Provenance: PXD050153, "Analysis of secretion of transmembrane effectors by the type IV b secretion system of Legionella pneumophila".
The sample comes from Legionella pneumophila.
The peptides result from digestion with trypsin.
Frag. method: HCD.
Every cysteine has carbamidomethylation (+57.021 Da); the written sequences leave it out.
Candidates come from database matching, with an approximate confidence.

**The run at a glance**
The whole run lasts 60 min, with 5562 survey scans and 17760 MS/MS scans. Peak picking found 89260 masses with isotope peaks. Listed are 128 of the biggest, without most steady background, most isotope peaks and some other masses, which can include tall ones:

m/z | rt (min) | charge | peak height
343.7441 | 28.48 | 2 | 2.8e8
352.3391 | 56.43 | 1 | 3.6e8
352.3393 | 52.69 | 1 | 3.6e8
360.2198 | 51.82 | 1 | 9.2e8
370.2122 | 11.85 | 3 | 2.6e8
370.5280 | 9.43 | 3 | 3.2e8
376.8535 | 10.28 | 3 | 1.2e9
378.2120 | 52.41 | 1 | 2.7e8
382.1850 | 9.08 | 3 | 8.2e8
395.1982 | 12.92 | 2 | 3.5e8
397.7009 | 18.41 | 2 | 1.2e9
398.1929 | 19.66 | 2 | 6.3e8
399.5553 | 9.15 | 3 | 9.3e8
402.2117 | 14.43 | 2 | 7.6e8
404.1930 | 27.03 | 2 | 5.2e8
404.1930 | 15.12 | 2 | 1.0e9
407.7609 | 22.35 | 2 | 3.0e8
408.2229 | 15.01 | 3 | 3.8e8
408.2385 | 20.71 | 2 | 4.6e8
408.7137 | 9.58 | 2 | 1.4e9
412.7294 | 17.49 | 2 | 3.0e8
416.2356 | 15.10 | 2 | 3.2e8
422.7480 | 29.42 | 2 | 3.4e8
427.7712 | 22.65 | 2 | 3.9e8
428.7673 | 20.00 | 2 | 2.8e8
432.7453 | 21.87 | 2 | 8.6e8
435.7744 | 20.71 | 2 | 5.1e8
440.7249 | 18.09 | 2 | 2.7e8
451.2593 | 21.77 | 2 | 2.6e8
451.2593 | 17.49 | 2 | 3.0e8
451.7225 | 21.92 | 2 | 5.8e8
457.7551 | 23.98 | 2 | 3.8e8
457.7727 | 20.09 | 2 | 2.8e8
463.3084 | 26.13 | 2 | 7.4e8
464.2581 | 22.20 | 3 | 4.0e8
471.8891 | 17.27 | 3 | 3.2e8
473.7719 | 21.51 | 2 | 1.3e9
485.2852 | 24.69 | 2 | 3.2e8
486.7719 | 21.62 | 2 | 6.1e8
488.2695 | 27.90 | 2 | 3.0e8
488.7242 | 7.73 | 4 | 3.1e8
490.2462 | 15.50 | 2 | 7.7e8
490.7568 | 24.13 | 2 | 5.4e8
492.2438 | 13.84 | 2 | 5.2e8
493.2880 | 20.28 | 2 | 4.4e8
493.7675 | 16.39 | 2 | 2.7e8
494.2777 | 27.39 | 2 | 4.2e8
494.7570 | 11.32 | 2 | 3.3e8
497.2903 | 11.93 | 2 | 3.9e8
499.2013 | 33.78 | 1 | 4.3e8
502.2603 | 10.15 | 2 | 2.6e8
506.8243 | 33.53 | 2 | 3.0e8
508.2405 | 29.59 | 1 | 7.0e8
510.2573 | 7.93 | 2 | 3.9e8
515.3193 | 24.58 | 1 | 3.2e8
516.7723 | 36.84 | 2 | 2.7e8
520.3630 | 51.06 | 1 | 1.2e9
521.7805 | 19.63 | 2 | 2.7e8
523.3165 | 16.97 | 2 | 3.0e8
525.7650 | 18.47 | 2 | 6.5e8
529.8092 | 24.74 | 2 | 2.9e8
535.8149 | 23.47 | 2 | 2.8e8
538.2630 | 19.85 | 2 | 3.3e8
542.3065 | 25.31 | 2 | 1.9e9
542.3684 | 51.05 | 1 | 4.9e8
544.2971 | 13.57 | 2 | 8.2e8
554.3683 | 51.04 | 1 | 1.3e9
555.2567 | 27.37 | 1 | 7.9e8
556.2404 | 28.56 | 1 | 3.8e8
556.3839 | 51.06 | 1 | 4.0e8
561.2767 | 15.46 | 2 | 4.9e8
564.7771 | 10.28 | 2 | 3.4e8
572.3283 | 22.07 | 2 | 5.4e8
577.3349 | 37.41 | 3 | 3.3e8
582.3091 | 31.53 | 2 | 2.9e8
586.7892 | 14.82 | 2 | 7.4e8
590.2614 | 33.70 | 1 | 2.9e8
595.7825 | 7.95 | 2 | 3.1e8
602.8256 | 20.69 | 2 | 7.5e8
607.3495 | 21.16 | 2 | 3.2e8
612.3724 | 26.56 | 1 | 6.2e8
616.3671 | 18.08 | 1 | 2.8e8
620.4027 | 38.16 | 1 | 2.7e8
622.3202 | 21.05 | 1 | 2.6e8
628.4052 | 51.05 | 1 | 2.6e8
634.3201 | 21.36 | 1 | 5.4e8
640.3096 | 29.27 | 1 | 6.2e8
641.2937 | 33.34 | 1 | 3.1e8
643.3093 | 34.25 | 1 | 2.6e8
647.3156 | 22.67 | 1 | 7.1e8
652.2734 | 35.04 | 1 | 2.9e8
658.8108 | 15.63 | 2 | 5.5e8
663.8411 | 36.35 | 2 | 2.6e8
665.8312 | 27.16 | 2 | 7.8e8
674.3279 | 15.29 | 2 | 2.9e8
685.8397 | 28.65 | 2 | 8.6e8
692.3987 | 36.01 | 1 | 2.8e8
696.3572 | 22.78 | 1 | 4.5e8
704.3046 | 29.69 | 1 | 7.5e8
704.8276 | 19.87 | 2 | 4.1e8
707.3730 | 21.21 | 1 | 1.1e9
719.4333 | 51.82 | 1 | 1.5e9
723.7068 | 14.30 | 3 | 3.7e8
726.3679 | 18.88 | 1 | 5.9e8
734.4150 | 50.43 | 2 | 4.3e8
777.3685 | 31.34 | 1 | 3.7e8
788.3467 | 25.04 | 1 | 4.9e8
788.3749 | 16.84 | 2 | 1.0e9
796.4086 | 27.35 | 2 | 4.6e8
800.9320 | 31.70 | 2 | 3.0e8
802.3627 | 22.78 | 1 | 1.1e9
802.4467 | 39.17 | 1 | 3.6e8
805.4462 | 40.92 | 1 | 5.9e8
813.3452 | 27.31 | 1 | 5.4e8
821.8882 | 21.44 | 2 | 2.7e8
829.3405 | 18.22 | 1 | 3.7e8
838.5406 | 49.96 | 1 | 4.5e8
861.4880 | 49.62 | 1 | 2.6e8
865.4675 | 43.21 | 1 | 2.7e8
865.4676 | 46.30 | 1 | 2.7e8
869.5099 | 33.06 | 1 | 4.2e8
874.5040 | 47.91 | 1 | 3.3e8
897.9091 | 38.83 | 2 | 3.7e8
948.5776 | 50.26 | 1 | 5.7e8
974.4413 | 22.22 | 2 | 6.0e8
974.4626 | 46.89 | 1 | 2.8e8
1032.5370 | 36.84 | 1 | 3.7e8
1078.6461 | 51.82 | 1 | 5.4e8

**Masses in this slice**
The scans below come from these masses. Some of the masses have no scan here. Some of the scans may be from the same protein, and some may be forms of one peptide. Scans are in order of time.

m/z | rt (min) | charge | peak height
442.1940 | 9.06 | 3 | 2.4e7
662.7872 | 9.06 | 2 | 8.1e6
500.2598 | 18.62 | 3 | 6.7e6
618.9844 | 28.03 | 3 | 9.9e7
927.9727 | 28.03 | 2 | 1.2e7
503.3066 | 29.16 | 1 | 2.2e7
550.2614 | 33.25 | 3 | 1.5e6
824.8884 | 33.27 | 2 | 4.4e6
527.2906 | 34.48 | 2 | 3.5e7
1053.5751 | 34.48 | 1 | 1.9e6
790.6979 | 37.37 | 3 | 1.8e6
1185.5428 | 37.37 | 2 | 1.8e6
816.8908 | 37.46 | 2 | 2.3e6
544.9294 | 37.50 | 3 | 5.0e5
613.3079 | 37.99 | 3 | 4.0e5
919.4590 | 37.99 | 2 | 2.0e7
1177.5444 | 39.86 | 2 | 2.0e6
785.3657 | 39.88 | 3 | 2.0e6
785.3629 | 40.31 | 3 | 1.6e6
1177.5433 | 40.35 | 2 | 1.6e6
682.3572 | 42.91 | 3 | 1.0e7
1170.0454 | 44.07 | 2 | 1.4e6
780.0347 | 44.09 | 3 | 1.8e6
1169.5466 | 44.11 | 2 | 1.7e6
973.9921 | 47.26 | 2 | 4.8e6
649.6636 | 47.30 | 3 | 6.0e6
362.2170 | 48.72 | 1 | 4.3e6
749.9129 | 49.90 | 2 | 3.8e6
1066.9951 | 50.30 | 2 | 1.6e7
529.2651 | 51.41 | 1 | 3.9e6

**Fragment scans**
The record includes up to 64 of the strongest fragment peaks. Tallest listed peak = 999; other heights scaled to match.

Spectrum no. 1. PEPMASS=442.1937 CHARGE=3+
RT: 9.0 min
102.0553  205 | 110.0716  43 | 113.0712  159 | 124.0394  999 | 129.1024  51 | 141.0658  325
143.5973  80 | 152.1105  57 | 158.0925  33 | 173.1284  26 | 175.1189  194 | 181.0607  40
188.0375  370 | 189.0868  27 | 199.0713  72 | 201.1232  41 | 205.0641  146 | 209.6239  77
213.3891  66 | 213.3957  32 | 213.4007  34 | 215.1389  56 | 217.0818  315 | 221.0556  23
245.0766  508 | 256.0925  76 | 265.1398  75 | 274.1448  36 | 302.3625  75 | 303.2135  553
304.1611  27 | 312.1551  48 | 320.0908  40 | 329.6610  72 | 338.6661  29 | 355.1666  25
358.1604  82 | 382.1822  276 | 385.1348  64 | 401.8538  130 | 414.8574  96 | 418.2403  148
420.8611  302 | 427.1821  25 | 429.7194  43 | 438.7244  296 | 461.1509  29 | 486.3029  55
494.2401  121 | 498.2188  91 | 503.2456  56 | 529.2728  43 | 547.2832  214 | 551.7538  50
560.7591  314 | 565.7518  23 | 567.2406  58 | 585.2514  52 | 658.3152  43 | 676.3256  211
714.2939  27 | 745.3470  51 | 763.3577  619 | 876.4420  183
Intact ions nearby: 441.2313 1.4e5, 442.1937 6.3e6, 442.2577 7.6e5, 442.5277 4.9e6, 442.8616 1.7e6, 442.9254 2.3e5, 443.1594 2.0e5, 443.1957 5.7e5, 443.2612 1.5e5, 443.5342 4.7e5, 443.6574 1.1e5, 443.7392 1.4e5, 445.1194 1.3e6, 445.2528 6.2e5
Candidates, best first:
- GM(ox)DELSEEDKR, high
Ions assigned: 102.0553 = immonium E | 141.0658 = b2-CH4SO | 143.5973 = y2-NH3 2+ | 152.1105 = y2 2+ | 158.0925 = y1-NH3 | 173.1284 = internal LS-CO | 175.1189 = y1 | 189.0868 = internal SE-CO | 199.0713 = internal SE-H2O | 201.1232 = internal LS | 205.0641 = b2 | 209.6239 = y3 2+ | 217.0818 = internal SE | 245.0766 = internal DE | 256.0925 = b3-CH4SO | 265.1398 = y4-H2O 2+ | 274.1448 = y4 2+ | 303.2135 = y2 | 320.0908 = b3 | 329.6610 = y5-H2O 2+ | 338.6661 = y5 2+ | 358.1604 = internal DEL | 382.1822 = y6 2+ | 385.1348 = b4-CH4SO | 418.2403 = y3 | 420.8611 = p-CH4SO 3+ | 429.7194 = y7-H2O 2+ | 438.7244 = y7 2+ | 461.1509 = internal SEED | 494.2401 = y8-H2O 2+ | 498.2188 = b5-CH4SO | 503.2456 = y8 2+ | 529.2728 = y4-H2O | 547.2832 = y4 | 551.7538 = y9-H2O 2+ | 560.7591 = y9 2+ | 585.2514 = b6-CH4SO | 658.3152 = y5-H2O | 676.3256 = y5 | 714.2939 = b7-CH4SO | 745.3470 = y6-H2O | 763.3577 = y6 | 876.4420 = y7

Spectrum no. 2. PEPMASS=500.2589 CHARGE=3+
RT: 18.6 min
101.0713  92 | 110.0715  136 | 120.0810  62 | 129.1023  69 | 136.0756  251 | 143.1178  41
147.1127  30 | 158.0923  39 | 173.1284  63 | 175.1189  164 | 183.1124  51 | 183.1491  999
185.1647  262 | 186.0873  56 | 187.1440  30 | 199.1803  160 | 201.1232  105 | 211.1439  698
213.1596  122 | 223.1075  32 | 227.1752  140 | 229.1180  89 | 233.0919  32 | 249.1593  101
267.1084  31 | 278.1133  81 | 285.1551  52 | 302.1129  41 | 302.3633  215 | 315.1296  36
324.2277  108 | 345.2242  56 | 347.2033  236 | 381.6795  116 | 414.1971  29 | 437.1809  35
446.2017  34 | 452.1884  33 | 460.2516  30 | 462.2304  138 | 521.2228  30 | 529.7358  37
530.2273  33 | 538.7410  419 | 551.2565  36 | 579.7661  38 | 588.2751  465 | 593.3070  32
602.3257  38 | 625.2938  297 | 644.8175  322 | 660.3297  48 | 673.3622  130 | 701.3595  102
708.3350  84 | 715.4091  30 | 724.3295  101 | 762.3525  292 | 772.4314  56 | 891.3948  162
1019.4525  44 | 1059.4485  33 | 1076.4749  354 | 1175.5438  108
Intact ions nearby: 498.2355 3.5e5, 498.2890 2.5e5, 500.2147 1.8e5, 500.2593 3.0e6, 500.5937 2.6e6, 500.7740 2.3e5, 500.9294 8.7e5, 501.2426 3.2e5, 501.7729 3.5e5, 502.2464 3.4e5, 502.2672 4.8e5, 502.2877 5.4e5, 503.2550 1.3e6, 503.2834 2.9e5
Candidates, best first:
- PLIVGQEHYDTAR, high
Ions assigned: 101.0713 = immonium Q | 110.0715 = immonium H | 136.0756 = immonium Y | 158.0923 = y1-NH3 | 175.1189 = y1 | 183.1491 = a2 | 185.1647 = internal IV-CO | 186.0873 = internal GQ | 199.1803 = internal LI-CO | 211.1439 = b2 | 213.1596 = internal IV | 223.1075 = y4-NH3 2+ | 227.1752 = internal LI | 267.1084 = internal EH | 285.1551 = internal VGQ | 315.1296 = internal GQE | 324.2277 = b3 | 347.2033 = y3 | 381.6795 = y6 2+ | 414.1971 = internal VGQE | 446.2017 = y7 2+ | 452.1884 = internal GQEH | 462.2304 = y4 | 529.7358 = y9-H2O 2+ | 530.2273 = y9-NH3 2+ | 538.7410 = y9 2+ | 579.7661 = y10-NH3 2+ | 588.2751 = y10 2+ | 625.2938 = y5 | 644.8175 = y11 2+ | 701.3595 = y12 2+ | 762.3525 = y6 | 891.3948 = y7 | 1019.4525 = y8 | 1059.4485 = y9-NH3 | 1076.4749 = y9 | 1175.5438 = y10

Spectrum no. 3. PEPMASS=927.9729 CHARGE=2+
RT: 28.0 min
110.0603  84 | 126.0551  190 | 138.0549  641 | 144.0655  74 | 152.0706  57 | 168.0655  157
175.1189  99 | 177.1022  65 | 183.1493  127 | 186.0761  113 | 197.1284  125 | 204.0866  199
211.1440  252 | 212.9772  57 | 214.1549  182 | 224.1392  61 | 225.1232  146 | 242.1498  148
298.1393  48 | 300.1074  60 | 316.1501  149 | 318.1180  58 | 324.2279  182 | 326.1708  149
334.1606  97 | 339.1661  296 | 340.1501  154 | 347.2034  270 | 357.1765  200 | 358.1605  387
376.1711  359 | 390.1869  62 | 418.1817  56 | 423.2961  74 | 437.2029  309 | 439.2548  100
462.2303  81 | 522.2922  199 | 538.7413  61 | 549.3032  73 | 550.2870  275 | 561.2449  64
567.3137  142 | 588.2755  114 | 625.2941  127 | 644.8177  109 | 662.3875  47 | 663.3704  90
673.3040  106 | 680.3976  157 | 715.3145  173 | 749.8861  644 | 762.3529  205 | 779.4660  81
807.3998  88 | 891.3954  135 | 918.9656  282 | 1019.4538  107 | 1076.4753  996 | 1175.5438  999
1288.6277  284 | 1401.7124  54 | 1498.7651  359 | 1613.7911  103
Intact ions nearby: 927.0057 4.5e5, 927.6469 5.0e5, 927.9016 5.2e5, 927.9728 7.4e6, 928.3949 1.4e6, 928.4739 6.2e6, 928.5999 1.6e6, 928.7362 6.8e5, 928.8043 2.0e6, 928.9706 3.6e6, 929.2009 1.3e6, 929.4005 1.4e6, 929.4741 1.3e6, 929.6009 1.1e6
Compared with scan 2, this peptide measures about 356.18 Da heavier. The peaks in common include scan 2's y6, y7, y8, y9, y9 2+, y10, y10 2+ and y11 2+. Moved by the same mass: that scan's b2 to 567.3137 (b5 here), b3 to 680.3976 (b6 here).
Candidates, best first:
- QLDPLIVGQEHYDTAR, high
Ions assigned: 175.1189 = y1 | 183.1493 = internal PL-CO | 211.1440 = internal PL | 214.1549 = a2 | 224.1392 = b2-H2O | 225.1232 = b2-NH3 | 242.1498 = b2 | 324.2279 = internal PLI | 326.1708 = internal LDP | 339.1661 = b3-H2O | 340.1501 = b3-NH3 | 347.2034 = y3 | 357.1765 = b3 | 423.2961 = internal PLIV | 437.2029 = b4-NH3 | 439.2548 = internal LDPL | 462.2303 = y4 | 538.7413 = y9 2+ | 549.3032 = b5-H2O | 550.2870 = b5-NH3 | 567.3137 = b5 | 588.2755 = y10 2+ | 625.2941 = y5 | 644.8177 = y11 2+ | 662.3875 = b6-H2O | 663.3704 = b6-NH3 | 680.3976 = b6 | 749.8861 = y13 2+ | 762.3529 = y6 | 779.4660 = b7 | 807.3998 = y14 2+ | 891.3954 = y7 | 918.9656 = p-H2O 2+ | 1019.4538 = y8 | 1076.4753 = y9 | 1175.5438 = y10 | 1288.6277 = y11 | 1401.7124 = y12 | 1498.7651 = y13 | 1613.7911 = y14

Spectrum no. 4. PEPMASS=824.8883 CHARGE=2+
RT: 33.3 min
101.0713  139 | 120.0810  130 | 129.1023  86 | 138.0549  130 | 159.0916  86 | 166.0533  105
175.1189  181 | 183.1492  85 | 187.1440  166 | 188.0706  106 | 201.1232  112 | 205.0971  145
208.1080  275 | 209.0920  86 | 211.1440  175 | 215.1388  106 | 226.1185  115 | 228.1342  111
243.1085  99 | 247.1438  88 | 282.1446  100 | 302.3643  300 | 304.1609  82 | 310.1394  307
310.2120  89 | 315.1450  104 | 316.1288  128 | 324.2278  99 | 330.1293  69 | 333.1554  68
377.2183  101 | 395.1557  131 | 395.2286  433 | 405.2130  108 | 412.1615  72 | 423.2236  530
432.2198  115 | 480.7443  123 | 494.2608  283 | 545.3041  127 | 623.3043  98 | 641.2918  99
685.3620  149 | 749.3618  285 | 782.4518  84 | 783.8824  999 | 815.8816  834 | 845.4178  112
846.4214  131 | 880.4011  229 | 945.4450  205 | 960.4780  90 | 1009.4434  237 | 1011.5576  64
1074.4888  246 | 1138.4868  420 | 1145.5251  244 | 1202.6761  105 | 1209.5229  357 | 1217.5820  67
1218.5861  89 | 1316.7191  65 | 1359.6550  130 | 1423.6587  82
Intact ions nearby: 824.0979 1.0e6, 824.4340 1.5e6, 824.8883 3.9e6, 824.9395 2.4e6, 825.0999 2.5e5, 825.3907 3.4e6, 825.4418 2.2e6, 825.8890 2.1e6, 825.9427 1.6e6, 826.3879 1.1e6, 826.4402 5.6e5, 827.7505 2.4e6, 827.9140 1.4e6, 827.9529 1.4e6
Candidates, best first:
- QPTLAEEMGM(ox)LQER, high
Ions assigned: 101.0713 = a1 | 175.1189 = y1 | 187.1440 = internal TL-CO | 208.1080 = b2-H2O | 209.0920 = b2-NH3 | 215.1388 = internal TL | 226.1185 = b2 | 304.1609 = y2 | 310.1394 = b3-NH3 | 330.1293 = internal AEE | 423.2236 = b4-NH3 | 432.2198 = y3 | 494.2608 = b5-NH3 | 545.3041 = y4 | 623.3043 = b6-NH3 | 685.3620 = y6-CH4SO | 749.3618 = y6 | 815.8816 = p-H2O 2+ | 880.4011 = y7 | 945.4450 = y8-CH4SO | 1009.4434 = y8 | 1074.4888 = y9-CH4SO | 1138.4868 = y9 | 1145.5251 = y10-CH4SO | 1209.5229 = y10 | 1359.6550 = y12-CH4SO | 1423.6587 = y12

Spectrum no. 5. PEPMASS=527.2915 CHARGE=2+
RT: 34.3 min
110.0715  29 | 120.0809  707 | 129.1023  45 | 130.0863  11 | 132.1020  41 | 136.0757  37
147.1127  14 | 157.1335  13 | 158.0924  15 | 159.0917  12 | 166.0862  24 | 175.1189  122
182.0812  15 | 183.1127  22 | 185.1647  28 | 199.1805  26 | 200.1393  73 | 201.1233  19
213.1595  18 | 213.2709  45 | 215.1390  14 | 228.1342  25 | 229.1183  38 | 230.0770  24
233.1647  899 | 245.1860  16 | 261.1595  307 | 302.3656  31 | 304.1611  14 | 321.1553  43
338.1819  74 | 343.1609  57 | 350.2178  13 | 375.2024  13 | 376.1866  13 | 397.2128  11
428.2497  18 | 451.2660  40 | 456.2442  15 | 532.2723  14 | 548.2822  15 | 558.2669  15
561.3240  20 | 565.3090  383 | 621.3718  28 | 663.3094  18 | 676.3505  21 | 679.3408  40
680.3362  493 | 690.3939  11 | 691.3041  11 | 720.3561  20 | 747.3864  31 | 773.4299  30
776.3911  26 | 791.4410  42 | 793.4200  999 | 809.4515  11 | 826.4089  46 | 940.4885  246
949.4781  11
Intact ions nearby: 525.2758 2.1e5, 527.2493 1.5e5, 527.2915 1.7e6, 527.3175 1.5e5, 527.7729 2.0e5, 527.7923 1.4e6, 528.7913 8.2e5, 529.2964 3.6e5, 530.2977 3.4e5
Candidates, best first:
- LFIDNIYR, high
Ions assigned: 120.0809 = immonium F | 136.0757 = immonium Y | 158.0924 = y1-NH3 | 175.1189 = y1 | 200.1393 = internal NI-CO | 201.1233 = internal ID-CO | 228.1342 = internal NI | 229.1183 = internal ID | 230.0770 = internal DN | 233.1647 = a2 | 261.1595 = b2 | 321.1553 = y2-NH3 | 338.1819 = y2 | 343.1609 = internal IDN | 376.1866 = internal FID | 397.2128 = y6 2+ | 451.2660 = y3 | 456.2442 = internal IDNI | 548.2822 = y4-NH3 | 565.3090 = y4 | 663.3094 = y5-NH3 | 680.3362 = y5 | 776.3911 = y6-NH3 | 793.4200 = y6 | 940.4885 = y7

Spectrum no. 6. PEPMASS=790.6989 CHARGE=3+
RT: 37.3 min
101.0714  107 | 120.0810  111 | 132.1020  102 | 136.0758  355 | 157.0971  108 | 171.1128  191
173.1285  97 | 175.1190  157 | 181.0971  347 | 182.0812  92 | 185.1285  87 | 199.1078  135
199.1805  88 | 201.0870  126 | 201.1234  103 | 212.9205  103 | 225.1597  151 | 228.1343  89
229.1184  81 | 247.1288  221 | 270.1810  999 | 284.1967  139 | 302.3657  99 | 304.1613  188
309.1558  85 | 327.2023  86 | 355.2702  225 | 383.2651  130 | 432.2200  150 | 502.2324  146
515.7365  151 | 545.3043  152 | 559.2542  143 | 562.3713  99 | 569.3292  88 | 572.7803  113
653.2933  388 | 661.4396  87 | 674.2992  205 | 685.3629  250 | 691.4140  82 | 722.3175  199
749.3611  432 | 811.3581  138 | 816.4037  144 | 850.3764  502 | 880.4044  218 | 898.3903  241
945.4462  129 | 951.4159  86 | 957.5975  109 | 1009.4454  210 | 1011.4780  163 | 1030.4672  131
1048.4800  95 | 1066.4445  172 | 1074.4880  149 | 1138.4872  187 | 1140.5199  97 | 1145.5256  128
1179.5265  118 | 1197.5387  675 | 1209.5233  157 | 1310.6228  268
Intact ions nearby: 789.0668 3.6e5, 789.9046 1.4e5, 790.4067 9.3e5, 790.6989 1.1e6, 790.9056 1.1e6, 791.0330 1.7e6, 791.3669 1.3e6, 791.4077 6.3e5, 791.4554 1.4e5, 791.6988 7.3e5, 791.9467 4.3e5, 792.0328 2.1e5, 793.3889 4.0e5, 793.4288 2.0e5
Against scan 4, the neutral mass is about 721.31 Da heavier. Shared peaks include that scan's y2, y3, y4, y6, y7, y8, y9 and y10.
Candidates, best first:
- M(ox)PSAVGYQPTLAEEMGM(ox)LQER, high
Ions assigned: 101.0714 = immonium Q | 136.0758 = immonium Y | 175.1190 = y1 | 181.0971 = b2-CH4SO | 228.1343 = internal AVG | 304.1613 = y2 | 432.2200 = y3 | 502.2324 = b5 | 545.3043 = y4 | 559.2542 = b6 | 653.2933 = y11-NH3 2+ | 685.3629 = y6-CH4SO | 722.3175 = b7 | 749.3611 = y6 | 816.4037 = y7-CH4SO | 850.3764 = b8 | 880.4044 = y7 | 945.4462 = y8-CH4SO | 1009.4454 = y8 | 1011.4780 = y18-NH3 2+ | 1030.4672 = b10-H2O | 1048.4800 = b10 | 1074.4880 = y9-CH4SO | 1138.4872 = y9 | 1145.5256 = y10-CH4SO | 1209.5233 = y10

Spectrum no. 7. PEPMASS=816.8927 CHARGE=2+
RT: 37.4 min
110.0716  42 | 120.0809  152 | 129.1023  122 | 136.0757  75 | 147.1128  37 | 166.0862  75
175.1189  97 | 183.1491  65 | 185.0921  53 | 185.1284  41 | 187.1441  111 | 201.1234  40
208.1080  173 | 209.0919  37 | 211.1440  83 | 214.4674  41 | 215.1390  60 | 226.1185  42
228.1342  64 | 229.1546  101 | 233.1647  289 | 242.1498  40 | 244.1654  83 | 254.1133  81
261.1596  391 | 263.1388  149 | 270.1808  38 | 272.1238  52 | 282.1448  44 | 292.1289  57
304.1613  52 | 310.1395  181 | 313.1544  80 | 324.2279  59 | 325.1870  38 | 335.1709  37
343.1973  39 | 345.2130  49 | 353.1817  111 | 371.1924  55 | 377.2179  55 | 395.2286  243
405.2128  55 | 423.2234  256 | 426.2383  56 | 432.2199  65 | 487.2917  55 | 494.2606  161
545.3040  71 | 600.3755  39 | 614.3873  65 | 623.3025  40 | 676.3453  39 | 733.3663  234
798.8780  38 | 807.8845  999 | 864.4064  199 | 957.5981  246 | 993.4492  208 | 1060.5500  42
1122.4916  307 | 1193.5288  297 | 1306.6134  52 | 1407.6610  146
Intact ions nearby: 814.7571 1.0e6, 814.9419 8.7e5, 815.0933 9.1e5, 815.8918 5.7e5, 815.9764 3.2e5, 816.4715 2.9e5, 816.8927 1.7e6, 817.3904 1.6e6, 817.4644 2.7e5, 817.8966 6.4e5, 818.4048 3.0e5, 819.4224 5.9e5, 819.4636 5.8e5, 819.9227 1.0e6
Compared with scan 4, this peptide measures about 15.99 Da lighter. The peaks in common include that scan's b2, y1, y2, y3 and y4. Shifted by that mass: that scan's y6 to 733.3663, y7 to 864.4064, y8 to 993.4492, y9 to 1122.4916, y10 to 1193.5288.
Candidates, best first:
- QPTLAEEMGMLQER, high
Ions assigned: 175.1189 = y1 | 185.1284 = internal LA | 187.1441 = internal TL-CO | 208.1080 = b2-H2O | 209.0919 = b2-NH3 | 215.1390 = internal TL | 226.1185 = b2 | 242.1498 = internal LQ | 304.1613 = y2 | 310.1395 = b3-NH3 | 353.1817 = internal LQE-H2O | 371.1924 = internal LQE | 423.2234 = b4-NH3 | 432.2199 = y3 | 494.2606 = b5-NH3 | 545.3040 = y4 | 623.3025 = b6-NH3 | 676.3453 = y5 | 733.3663 = y6 | 807.8845 = p-H2O 2+ | 864.4064 = y7 | 993.4492 = y8 | 1122.4916 = y9 | 1193.5288 = y10 | 1306.6134 = y11 | 1407.6610 = y12

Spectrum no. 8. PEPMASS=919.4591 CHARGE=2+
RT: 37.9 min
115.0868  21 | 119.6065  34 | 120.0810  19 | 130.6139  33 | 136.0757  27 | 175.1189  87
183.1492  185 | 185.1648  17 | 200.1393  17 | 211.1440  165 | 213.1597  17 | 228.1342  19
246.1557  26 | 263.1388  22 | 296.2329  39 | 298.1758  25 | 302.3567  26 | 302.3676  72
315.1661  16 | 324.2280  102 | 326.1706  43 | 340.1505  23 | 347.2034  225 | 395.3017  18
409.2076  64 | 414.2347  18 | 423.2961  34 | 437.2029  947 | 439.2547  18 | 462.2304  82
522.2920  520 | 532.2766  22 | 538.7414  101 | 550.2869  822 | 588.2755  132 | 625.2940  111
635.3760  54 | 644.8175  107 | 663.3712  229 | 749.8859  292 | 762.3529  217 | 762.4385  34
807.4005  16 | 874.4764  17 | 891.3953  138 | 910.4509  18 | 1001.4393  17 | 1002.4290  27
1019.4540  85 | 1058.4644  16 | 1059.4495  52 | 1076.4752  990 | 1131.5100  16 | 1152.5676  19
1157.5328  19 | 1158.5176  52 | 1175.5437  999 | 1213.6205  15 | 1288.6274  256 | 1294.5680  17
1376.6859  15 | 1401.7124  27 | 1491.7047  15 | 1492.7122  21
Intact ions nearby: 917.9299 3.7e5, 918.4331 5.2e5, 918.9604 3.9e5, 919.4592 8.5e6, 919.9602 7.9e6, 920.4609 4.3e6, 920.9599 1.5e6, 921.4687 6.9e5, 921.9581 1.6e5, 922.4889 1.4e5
Relative to scan 3, the neutral mass is about 17.03 Da lighter. The peaks in common include that scan's y9 2+, y10, y10 2+, y11, y11 2+, y12, y13 2+ and y14 2+. Shifted by that mass: that scan's b3 to 340.1505, b5 to 550.2869, b6 to 663.3712, b7 to 762.4385.
Candidates, best first:
- (pyro)-QLDPLIVGQEHYDTAR, high
Ions assigned: 136.0757 = immonium Y | 175.1189 = y1 | 183.1492 = internal PL-CO | 185.1648 = internal IV-CO | 211.1440 = internal PL | 213.1597 = internal IV | 246.1557 = y2 | 324.2280 = internal PLI | 326.1706 = internal LDP | 340.1505 = b3 | 347.2034 = y3 | 409.2076 = a4 | 423.2961 = internal PLIV | 437.2029 = b4 | 439.2547 = internal LDPL | 462.2304 = y4 | 522.2920 = a5 | 532.2766 = b5-H2O | 538.7414 = y9 2+ | 550.2869 = b5 | 588.2755 = y10 2+ | 625.2940 = y5 | 635.3760 = a6 | 644.8175 = y11 2+ | 663.3712 = b6 | 749.8859 = y13 2+ | 762.3529 = y6 | 762.4385 = b7 | 807.4005 = y14 2+ | 891.3953 = y7 | 910.4509 = p-H2O 2+ | 1001.4393 = y8-H2O | 1002.4290 = y8-NH3 | 1019.4540 = y8 | 1058.4644 = y9-H2O | 1059.4495 = y9-NH3 | 1076.4752 = y9 | 1157.5328 = y10-H2O | 1158.5176 = y10-NH3 | 1175.5437 = y10 | 1213.6205 = b11 | 1288.6274 = y11 | 1376.6859 = b12 | 1401.7124 = y12 | 1491.7047 = b13 | 1492.7122 = b13 isotope

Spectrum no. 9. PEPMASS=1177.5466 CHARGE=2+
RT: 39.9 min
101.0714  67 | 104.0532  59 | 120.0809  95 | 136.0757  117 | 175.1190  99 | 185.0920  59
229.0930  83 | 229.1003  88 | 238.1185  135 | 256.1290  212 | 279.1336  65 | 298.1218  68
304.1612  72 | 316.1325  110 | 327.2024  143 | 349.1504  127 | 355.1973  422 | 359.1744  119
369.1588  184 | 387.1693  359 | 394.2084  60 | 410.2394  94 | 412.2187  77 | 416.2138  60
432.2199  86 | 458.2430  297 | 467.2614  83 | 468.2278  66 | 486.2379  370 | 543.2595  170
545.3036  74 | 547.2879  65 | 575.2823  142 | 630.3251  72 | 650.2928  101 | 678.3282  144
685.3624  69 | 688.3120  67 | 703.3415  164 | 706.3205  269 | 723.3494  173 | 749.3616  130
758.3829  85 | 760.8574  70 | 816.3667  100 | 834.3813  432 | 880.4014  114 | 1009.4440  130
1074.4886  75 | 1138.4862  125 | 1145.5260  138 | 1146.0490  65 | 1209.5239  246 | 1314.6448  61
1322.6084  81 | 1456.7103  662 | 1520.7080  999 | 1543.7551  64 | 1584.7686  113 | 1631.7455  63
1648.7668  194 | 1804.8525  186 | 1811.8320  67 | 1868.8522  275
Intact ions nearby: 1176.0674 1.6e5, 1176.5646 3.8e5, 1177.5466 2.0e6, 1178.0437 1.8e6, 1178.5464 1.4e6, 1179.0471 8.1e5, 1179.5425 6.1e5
Against scan 6, the neutral mass is about 16.00 Da lighter. The peaks in common include that scan's y2, y3, y4, y6, y7, y8, y9 and y10. Shifted by that mass: that scan's b5 to 486.2379, b6 to 543.2595, b7 to 706.3205, b8 to 834.3813.
Candidates, best first:
- MPSAVGYQPTLAEEMGM(ox)LQER, high
Ions assigned: 101.0714 = immonium Q | 104.0532 = immonium M | 136.0757 = immonium Y | 175.1190 = y1 | 185.0920 = internal PS | 229.1003 = b2 | 238.1185 = internal PSA-H2O | 256.1290 = internal PSA | 298.1218 = b3-H2O | 304.1612 = y2 | 316.1325 = b3 | 349.1504 = internal GYQ | 355.1973 = internal PSAV | 359.1744 = a4 | 369.1588 = b4-H2O | 387.1693 = b4 | 412.2187 = internal PSAVG | 432.2199 = y3 | 458.2430 = a5 | 468.2278 = b5-H2O | 486.2379 = b5 | 543.2595 = b6 | 545.3036 = y4 | 575.2823 = internal PSAVGY | 678.3282 = a7 | 685.3624 = y6-CH4SO | 688.3120 = b7-H2O | 706.3205 = b7 | 749.3616 = y6 | 760.8574 = y13 2+ | 816.3667 = b8-H2O | 834.3813 = b8 | 880.4014 = y7 | 1009.4440 = y8 | 1074.4886 = y9-CH4SO | 1138.4862 = y9 | 1145.5260 = y10-CH4SO | 1209.5239 = y10 | 1322.6084 = y11 | 1456.7103 = y13-CH4SO | 1520.7080 = y13 | 1584.7686 = y14-CH4SO | 1631.7455 = y14-NH3 | 1648.7668 = y14 | 1804.8525 = y16-CH4SO | 1811.8320 = y15 | 1868.8522 = y16

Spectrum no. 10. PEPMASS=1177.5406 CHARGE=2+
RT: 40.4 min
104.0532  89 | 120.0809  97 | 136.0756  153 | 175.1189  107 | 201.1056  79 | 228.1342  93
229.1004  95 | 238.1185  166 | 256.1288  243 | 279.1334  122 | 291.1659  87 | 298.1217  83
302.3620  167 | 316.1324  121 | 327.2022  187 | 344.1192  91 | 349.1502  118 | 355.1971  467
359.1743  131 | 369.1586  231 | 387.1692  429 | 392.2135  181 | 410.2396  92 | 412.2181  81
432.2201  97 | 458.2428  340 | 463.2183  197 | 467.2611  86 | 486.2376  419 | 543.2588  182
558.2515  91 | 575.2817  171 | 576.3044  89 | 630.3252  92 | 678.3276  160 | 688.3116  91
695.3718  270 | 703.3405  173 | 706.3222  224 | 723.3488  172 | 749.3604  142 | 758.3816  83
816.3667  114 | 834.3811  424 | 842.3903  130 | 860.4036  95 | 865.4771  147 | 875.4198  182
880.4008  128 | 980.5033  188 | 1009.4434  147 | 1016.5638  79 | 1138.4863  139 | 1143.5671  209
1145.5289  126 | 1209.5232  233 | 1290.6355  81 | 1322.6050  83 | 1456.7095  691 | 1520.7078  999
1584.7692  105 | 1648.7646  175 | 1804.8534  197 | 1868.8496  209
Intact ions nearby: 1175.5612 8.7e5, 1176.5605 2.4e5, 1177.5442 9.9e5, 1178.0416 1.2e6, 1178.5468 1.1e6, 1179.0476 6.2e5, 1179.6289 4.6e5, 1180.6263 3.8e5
Same precursor as scan 9. Recurring here: scan 9's y7, y8, y9, y10, y11, y13, y14 and y16.
Candidates, best first:
- MPSAVGYQPTLAEEMGM(ox)LQER, high
Ions assigned: 104.0532 = immonium M | 136.0756 = immonium Y | 175.1189 = y1 | 201.1056 = a2 | 228.1342 = internal AVG | 229.1004 = b2 | 238.1185 = internal PSA-H2O | 256.1288 = internal PSA | 298.1217 = b3-H2O | 316.1324 = b3 | 349.1502 = internal GYQ | 355.1971 = internal PSAV | 359.1743 = a4 | 369.1586 = b4-H2O | 387.1692 = b4 | 412.2181 = internal PSAVG | 432.2201 = y3 | 458.2428 = a5 | 486.2376 = b5 | 543.2588 = b6 | 575.2817 = internal PSAVGY | 678.3276 = a7 | 688.3116 = b7-H2O | 706.3222 = b7 | 749.3604 = y6 | 816.3667 = b8-H2O | 834.3811 = b8 | 880.4008 = y7 | 1009.4434 = y8 | 1138.4863 = y9 | 1145.5289 = y10-CH4SO | 1209.5232 = y10 | 1322.6050 = y11 | 1456.7095 = y13-CH4SO | 1520.7078 = y13 | 1584.7692 = y14-CH4SO | 1648.7646 = y14 | 1804.8534 = y16-CH4SO | 1868.8496 = y16

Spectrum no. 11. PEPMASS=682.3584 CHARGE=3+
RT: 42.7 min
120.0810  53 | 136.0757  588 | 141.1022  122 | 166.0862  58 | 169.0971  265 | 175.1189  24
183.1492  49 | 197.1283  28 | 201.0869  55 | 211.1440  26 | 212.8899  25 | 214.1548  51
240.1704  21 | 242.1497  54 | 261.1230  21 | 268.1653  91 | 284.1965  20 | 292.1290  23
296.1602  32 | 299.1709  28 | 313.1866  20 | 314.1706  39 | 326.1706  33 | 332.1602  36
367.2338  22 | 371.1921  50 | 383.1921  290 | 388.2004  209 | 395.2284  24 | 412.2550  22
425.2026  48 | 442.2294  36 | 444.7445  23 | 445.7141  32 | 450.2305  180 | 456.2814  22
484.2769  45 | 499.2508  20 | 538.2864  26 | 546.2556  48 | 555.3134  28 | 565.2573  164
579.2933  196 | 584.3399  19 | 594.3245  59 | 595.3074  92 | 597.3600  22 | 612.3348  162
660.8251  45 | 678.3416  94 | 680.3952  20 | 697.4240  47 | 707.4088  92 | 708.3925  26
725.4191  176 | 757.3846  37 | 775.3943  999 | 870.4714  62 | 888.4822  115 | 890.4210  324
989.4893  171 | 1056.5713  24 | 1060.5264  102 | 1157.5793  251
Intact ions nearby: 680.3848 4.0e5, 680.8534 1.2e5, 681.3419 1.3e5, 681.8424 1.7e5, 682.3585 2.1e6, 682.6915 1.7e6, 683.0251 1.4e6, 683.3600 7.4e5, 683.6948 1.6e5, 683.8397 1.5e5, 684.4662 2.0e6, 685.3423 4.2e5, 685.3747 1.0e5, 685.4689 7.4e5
Candidates, best first:
- QIAELGIYPAVDPLDSTSR, high
Ions assigned: 136.0757 = immonium Y | 141.1022 = internal PA-CO | 169.0971 = internal PA | 175.1189 = y1 | 183.1492 = internal PL-CO | 201.0869 = internal AE | 211.1440 = internal PL | 214.1548 = a2 | 242.1497 = b2 | 261.1230 = internal YP | 268.1653 = internal PAV | 284.1965 = internal LGI | 296.1602 = b3-NH3 | 313.1866 = b3 | 314.1706 = internal IAE | 326.1706 = internal DPL | 332.1602 = internal YPA | 371.1921 = internal AELG | 383.1921 = internal PAVD | 388.2004 = y7 2+ | 425.2026 = b4-NH3 | 442.2294 = b4 | 445.7141 = y8 2+ | 450.2305 = y4 | 538.2864 = b5-NH3 | 555.3134 = b5 | 565.2573 = y5 | 579.2933 = y11 2+ | 584.3399 = a6 | 594.3245 = b6-H2O | 595.3074 = b6-NH3 | 612.3348 = b6 | 660.8251 = y12 2+ | 678.3416 = y6 | 697.4240 = a7 | 707.4088 = b7-H2O | 708.3925 = b7-NH3 | 725.4191 = b7 | 757.3846 = y7-H2O | 775.3943 = y7 | 870.4714 = b8-H2O | 888.4822 = b8 | 890.4210 = y8 | 989.4893 = y9 | 1056.5713 = b10 | 1060.5264 = y10 | 1157.5793 = y11

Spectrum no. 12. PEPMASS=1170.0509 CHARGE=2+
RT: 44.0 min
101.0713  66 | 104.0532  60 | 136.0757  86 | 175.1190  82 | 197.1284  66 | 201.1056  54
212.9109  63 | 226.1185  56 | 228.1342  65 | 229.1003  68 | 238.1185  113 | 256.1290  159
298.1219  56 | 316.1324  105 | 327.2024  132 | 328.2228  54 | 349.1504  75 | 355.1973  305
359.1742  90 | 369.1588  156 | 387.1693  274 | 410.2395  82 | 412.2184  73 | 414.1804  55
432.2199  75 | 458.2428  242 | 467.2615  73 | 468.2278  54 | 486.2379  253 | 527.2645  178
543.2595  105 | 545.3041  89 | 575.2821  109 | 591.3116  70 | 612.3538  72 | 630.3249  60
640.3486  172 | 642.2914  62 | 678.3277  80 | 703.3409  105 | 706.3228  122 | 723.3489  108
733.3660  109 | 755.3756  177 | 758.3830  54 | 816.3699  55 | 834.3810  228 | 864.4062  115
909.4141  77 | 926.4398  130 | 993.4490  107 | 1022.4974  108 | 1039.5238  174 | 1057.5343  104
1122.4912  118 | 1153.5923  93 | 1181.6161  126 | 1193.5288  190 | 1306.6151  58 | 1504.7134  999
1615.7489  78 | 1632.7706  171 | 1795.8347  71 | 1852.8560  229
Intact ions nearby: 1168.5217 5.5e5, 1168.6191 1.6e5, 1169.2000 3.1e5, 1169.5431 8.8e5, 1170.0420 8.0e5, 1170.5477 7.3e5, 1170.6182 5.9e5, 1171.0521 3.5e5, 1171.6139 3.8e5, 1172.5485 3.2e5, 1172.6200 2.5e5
Candidates, best first:
- MPSAVGYQPTLAEEMGMLQER isolated at M+1, high
Ions assigned: 101.0713 = immonium Q | 104.0532 = immonium M | 136.0757 = immonium Y | 175.1190 = y1 | 201.1056 = a2 | 226.1185 = internal QP | 228.1342 = internal AVG | 229.1003 = b2 | 238.1185 = internal PSA-H2O | 256.1290 = internal PSA | 298.1219 = b3-H2O | 316.1324 = b3 | 349.1504 = internal GYQ | 355.1973 = internal PSAV | 359.1742 = a4 | 369.1588 = b4-H2O | 387.1693 = b4 | 412.2184 = internal PSAVG | 432.2199 = y3 | 458.2428 = a5 | 468.2278 = b5-H2O | 486.2379 = b5 | 543.2595 = b6 | 545.3041 = y4 | 575.2821 = internal PSAVGY | 678.3277 = a7 | 706.3228 = b7 | 733.3660 = y6 | 816.3699 = b8-H2O | 834.3810 = b8 | 864.4062 = y7 | 993.4490 = y8 | 1122.4912 = y9 | 1193.5288 = y10 | 1306.6151 = y11 | 1504.7134 = y13 | 1615.7489 = y14-NH3 | 1632.7706 = y14 | 1795.8347 = y15 | 1852.8560 = y16

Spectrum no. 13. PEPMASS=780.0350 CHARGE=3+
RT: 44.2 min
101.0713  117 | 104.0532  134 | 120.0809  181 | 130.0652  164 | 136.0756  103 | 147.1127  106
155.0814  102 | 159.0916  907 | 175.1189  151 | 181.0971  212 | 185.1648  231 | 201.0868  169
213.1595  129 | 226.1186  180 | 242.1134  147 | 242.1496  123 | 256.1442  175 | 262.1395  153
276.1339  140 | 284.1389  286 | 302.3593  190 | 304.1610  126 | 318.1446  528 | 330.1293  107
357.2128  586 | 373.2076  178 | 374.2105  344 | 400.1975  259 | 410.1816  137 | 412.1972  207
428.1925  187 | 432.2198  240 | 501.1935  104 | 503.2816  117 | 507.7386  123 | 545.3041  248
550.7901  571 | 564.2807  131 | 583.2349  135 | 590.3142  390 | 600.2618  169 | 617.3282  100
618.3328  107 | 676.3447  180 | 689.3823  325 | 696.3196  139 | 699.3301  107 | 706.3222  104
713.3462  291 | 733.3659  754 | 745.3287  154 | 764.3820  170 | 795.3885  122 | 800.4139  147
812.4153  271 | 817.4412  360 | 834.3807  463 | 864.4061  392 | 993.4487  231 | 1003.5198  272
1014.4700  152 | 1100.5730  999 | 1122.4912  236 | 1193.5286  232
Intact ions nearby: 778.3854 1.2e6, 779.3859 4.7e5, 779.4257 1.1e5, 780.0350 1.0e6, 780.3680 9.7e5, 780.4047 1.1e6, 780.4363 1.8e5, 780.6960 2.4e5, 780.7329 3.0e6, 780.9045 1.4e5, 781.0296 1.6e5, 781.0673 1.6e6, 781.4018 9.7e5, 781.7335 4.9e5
Compared with scan 10, the neutral mass is about 15.98 Da lighter. Shared peaks include scan 10's b7, b8, y1 and y3. Shifted by that mass: that scan's y6 to 733.3659, y7 to 864.4061, y8 to 993.4487, y9 to 1122.4912, y10 to 1193.5286.
Candidates, best first:
- MPSAVGYQPTLAEEMGMLQER, high
Ions assigned: 101.0713 = immonium Q | 104.0532 = immonium M | 136.0756 = immonium Y | 175.1189 = y1 | 304.1610 = y2 | 330.1293 = internal AEE | 432.2198 = y3 | 545.3041 = y4 | 676.3447 = y5 | 706.3222 = b7 | 733.3659 = y6 | 834.3807 = b8 | 864.4061 = y7 | 993.4487 = y8 | 1014.4700 = b10-H2O | 1122.4912 = y9 | 1193.5286 = y10

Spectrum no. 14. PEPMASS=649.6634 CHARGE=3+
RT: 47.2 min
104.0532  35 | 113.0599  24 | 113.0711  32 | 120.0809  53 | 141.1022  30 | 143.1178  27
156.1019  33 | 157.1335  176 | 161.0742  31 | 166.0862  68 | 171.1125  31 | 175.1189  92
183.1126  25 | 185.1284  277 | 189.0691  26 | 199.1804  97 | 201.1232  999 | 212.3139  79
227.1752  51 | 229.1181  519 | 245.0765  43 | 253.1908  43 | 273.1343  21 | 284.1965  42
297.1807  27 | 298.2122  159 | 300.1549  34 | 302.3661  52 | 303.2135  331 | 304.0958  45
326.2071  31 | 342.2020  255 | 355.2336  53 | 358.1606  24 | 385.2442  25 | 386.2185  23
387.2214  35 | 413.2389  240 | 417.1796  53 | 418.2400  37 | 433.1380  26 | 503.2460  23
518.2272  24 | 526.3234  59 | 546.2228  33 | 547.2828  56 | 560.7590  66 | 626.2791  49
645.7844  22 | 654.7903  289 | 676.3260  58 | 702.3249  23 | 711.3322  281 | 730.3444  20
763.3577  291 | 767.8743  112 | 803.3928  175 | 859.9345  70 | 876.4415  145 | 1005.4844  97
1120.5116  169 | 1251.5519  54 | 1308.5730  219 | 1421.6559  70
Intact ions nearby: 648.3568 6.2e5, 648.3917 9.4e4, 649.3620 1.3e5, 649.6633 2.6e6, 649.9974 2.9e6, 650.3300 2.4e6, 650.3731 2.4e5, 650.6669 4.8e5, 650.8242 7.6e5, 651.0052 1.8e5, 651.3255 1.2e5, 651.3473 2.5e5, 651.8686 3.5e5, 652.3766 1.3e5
Compared with scan 1, this peptide measures about 622.41 Da heavier. Shared peaks include that scan's y2, y3, y4, y5, y6, y7, y8 2+ and y9 2+.
Candidates, best first:
- DIIAILGMDELSEEDKR, high
Ions assigned: 104.0532 = immonium M | 143.1178 = internal LG-CO | 157.1335 = internal IA-CO | 161.0742 = internal GM-CO | 171.1125 = internal LG | 175.1189 = y1 | 185.1284 = internal IA | 189.0691 = internal GM | 199.1804 = internal II-CO | 201.1232 = a2 | 227.1752 = internal II | 229.1181 = b2 | 245.0765 = internal DE | 284.1965 = internal ILG | 298.2122 = internal IIA | 303.2135 = y2 | 304.0958 = internal GMD | 342.2020 = b3 | 355.2336 = internal AILG | 358.1606 = internal DEL | 385.2442 = a4 | 413.2389 = b4 | 417.1796 = internal LGMD | 418.2400 = y3 | 433.1380 = internal GMDE | 503.2460 = y8 2+ | 526.3234 = b5 | 547.2828 = y4 | 560.7590 = y9 2+ | 626.2791 = y10 2+ | 645.7844 = y11-H2O 2+ | 654.7903 = y11 2+ | 676.3260 = y5 | 702.3249 = y12-H2O 2+ | 711.3322 = y12 2+ | 763.3577 = y6 | 767.8743 = y13 2+ | 803.3928 = y14 2+ | 859.9345 = y15 2+ | 876.4415 = y7 | 1005.4844 = y8 | 1120.5116 = y9 | 1251.5519 = y10 | 1308.5730 = y11 | 1421.6559 = y12

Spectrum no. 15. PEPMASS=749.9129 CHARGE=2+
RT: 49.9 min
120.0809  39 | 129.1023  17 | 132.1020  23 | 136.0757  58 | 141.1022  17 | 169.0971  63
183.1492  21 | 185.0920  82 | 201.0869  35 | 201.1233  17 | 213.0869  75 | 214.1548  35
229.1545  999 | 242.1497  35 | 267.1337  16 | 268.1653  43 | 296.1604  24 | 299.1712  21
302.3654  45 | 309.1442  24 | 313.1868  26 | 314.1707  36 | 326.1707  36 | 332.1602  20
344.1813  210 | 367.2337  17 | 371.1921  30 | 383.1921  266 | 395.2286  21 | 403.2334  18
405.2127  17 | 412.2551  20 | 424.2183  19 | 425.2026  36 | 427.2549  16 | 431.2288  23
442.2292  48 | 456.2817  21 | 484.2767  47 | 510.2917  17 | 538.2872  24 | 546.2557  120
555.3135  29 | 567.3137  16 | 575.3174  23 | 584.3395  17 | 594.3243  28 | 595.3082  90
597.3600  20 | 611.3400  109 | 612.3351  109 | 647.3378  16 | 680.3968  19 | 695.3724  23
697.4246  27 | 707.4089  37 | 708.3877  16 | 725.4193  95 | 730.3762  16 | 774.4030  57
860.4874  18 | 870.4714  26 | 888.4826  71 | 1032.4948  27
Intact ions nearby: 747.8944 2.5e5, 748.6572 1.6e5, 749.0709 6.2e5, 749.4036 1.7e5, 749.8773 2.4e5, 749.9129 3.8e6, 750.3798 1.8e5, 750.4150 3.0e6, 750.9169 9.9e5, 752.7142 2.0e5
Relative to scan 11, this peptide measures about 546.24 Da lighter. Shared peaks include scan 11's b2, b3, b4, b5, b6, b7 and b8. Shifted by that mass: scan 11's y6 to 132.1020 (y1 here), y7 to 229.1545 (y2 here), y8 to 344.1813 (y3 here), y11 to 611.3400 (y6 here).
Candidates, best first:
- QIAELGIYPAVDPL, high
Ions assigned: 132.1020 = y1 | 136.0757 = immonium Y | 141.1022 = internal PA-CO | 169.0971 = internal PA | 185.0920 = internal DP-CO | 201.0869 = internal AE | 213.0869 = internal DP | 214.1548 = a2 | 229.1545 = y2 | 242.1497 = b2 | 268.1653 = internal PAV | 296.1604 = b3-NH3 | 313.1868 = b3 | 314.1707 = internal IAE | 326.1707 = y3-H2O | 332.1602 = internal YPA | 344.1813 = y3 | 371.1921 = internal AELG | 383.1921 = internal PAVD | 424.2183 = b4-H2O | 425.2026 = b4-NH3 | 427.2549 = internal IAEL | 431.2288 = internal GIYP | 442.2292 = b4 | 538.2872 = b5-NH3 | 555.3135 = b5 | 584.3395 = a6 | 594.3243 = b6-H2O | 595.3082 = b6-NH3 | 611.3400 = y6 | 612.3351 = b6 | 697.4246 = a7 | 707.4089 = b7-H2O | 708.3877 = b7-NH3 | 725.4193 = b7 | 774.4030 = y7 | 860.4874 = a8 | 870.4714 = b8-H2O | 888.4826 = b8

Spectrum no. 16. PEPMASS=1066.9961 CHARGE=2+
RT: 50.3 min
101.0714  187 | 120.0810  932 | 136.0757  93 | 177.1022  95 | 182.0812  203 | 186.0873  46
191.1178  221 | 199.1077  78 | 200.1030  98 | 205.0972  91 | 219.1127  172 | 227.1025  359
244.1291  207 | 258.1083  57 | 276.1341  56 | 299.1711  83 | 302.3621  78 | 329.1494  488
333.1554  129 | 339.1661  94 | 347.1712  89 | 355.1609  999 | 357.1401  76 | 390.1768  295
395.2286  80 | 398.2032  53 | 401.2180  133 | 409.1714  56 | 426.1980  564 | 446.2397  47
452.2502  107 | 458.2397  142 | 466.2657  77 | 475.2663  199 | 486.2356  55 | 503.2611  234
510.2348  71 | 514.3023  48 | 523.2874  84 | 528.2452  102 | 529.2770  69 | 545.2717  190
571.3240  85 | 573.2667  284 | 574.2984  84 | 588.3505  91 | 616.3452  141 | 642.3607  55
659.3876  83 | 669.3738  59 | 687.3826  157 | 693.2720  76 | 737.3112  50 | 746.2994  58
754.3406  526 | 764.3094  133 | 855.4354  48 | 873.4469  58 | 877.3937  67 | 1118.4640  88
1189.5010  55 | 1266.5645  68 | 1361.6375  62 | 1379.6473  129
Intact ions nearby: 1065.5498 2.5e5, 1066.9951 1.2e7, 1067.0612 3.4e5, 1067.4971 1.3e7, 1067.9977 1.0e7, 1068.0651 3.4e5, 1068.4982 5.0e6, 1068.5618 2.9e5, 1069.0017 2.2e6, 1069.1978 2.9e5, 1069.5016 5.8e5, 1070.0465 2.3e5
Candidates, best first:
- GFQGILAGEYDDLPEQAFY, high
Ions assigned: 101.0714 = immonium Q | 120.0810 = immonium F | 136.0757 = immonium Y | 177.1022 = a2 | 182.0812 = y1 | 186.0873 = internal QG | 191.1178 = internal AF-CO | 199.1077 = internal PE-CO | 200.1030 = internal QA | 205.0972 = b2 | 219.1127 = internal AF | 227.1025 = internal PE | 258.1083 = internal EQ | 276.1341 = internal FQ | 299.1711 = internal QGI | 329.1494 = y2 | 333.1554 = b3 | 347.1712 = internal QAF | 355.1609 = internal PEQ | 390.1768 = b4 | 426.1980 = internal PEQA | 446.2397 = internal FQGI | 475.2663 = a5 | 486.2356 = b5-NH3 | 503.2611 = b5 | 510.2348 = y4-H2O | 528.2452 = y4 | 573.2667 = internal PEQAF | 588.3505 = a6 | 616.3452 = b6 | 659.3876 = a7 | 669.3738 = b7-H2O | 687.3826 = b7 | 737.3112 = y6-NH3 | 754.3406 = y6 | 855.4354 = b9-H2O | 873.4469 = b9 | 1266.5645 = b12 | 1361.6375 = b13-H2O | 1379.6473 = b13

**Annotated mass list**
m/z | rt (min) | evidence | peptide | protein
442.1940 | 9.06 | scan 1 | GM(ox)DELSEEDKR | atpD
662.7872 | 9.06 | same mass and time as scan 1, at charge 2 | GM(ox)DELSEEDKR | atpD
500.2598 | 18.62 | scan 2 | PLIVGQEHYDTAR | atpD
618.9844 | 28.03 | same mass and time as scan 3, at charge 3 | QLDPLIVGQEHYDTAR | atpD
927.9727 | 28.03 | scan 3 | QLDPLIVGQEHYDTAR | atpD
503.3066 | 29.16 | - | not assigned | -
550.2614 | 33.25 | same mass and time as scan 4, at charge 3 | QPTLAEEMGM(ox)LQER | atpD
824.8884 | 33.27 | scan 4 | QPTLAEEMGM(ox)LQER | atpD
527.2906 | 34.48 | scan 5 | LFIDNIYR | atpD
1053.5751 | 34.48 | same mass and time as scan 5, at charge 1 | LFIDNIYR | atpD
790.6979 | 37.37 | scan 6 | M(ox)PSAVGYQPTLAEEMGM(ox)LQER | atpD
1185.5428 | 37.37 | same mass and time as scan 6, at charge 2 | M(ox)PSAVGYQPTLAEEMGM(ox)LQER | atpD
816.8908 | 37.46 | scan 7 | QPTLAEEMGMLQER | atpD
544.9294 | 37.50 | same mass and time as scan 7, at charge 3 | QPTLAEEMGMLQER | atpD
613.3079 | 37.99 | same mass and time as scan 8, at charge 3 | (pyro)-QLDPLIVGQEHYDTAR | atpD
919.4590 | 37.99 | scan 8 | (pyro)-QLDPLIVGQEHYDTAR | atpD
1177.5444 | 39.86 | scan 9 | MPSAVGYQPTLAEEMGM(ox)LQER | atpD
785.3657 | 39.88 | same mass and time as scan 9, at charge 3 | MPSAVGYQPTLAEEMGM(ox)LQER | atpD
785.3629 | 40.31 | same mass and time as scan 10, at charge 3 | MPSAVGYQPTLAEEMGM(ox)LQER | atpD
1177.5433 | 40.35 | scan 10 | MPSAVGYQPTLAEEMGM(ox)LQER | atpD
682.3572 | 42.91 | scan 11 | QIAELGIYPAVDPLDSTSR | atpD
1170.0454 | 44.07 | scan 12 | MPSAVGYQPTLAEEMGMLQER isolated at M+1 | atpD
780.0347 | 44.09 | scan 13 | MPSAVGYQPTLAEEMGMLQER | atpD
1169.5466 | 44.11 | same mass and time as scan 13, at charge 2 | MPSAVGYQPTLAEEMGMLQER | atpD
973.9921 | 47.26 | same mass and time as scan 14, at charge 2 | DIIAILGMDELSEEDKR | atpD
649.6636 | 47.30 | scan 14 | DIIAILGMDELSEEDKR | atpD
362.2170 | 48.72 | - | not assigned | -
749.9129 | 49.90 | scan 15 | QIAELGIYPAVDPL | atpD
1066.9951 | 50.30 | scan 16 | GFQGILAGEYDDLPEQAFY | atpD
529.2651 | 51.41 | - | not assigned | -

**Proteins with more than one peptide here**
- Scans 1, 2, 3, 4, 5, 6, 7, 8, 9, 10, 11, 12, 13, 14, 15 and 16: 10 peptides of ATP synthase subunit beta (atpD, Q5ZRA1). These scans cover residues 238-245, 260-280, 323-357, 371-387 and 425-443 of its 458 residues.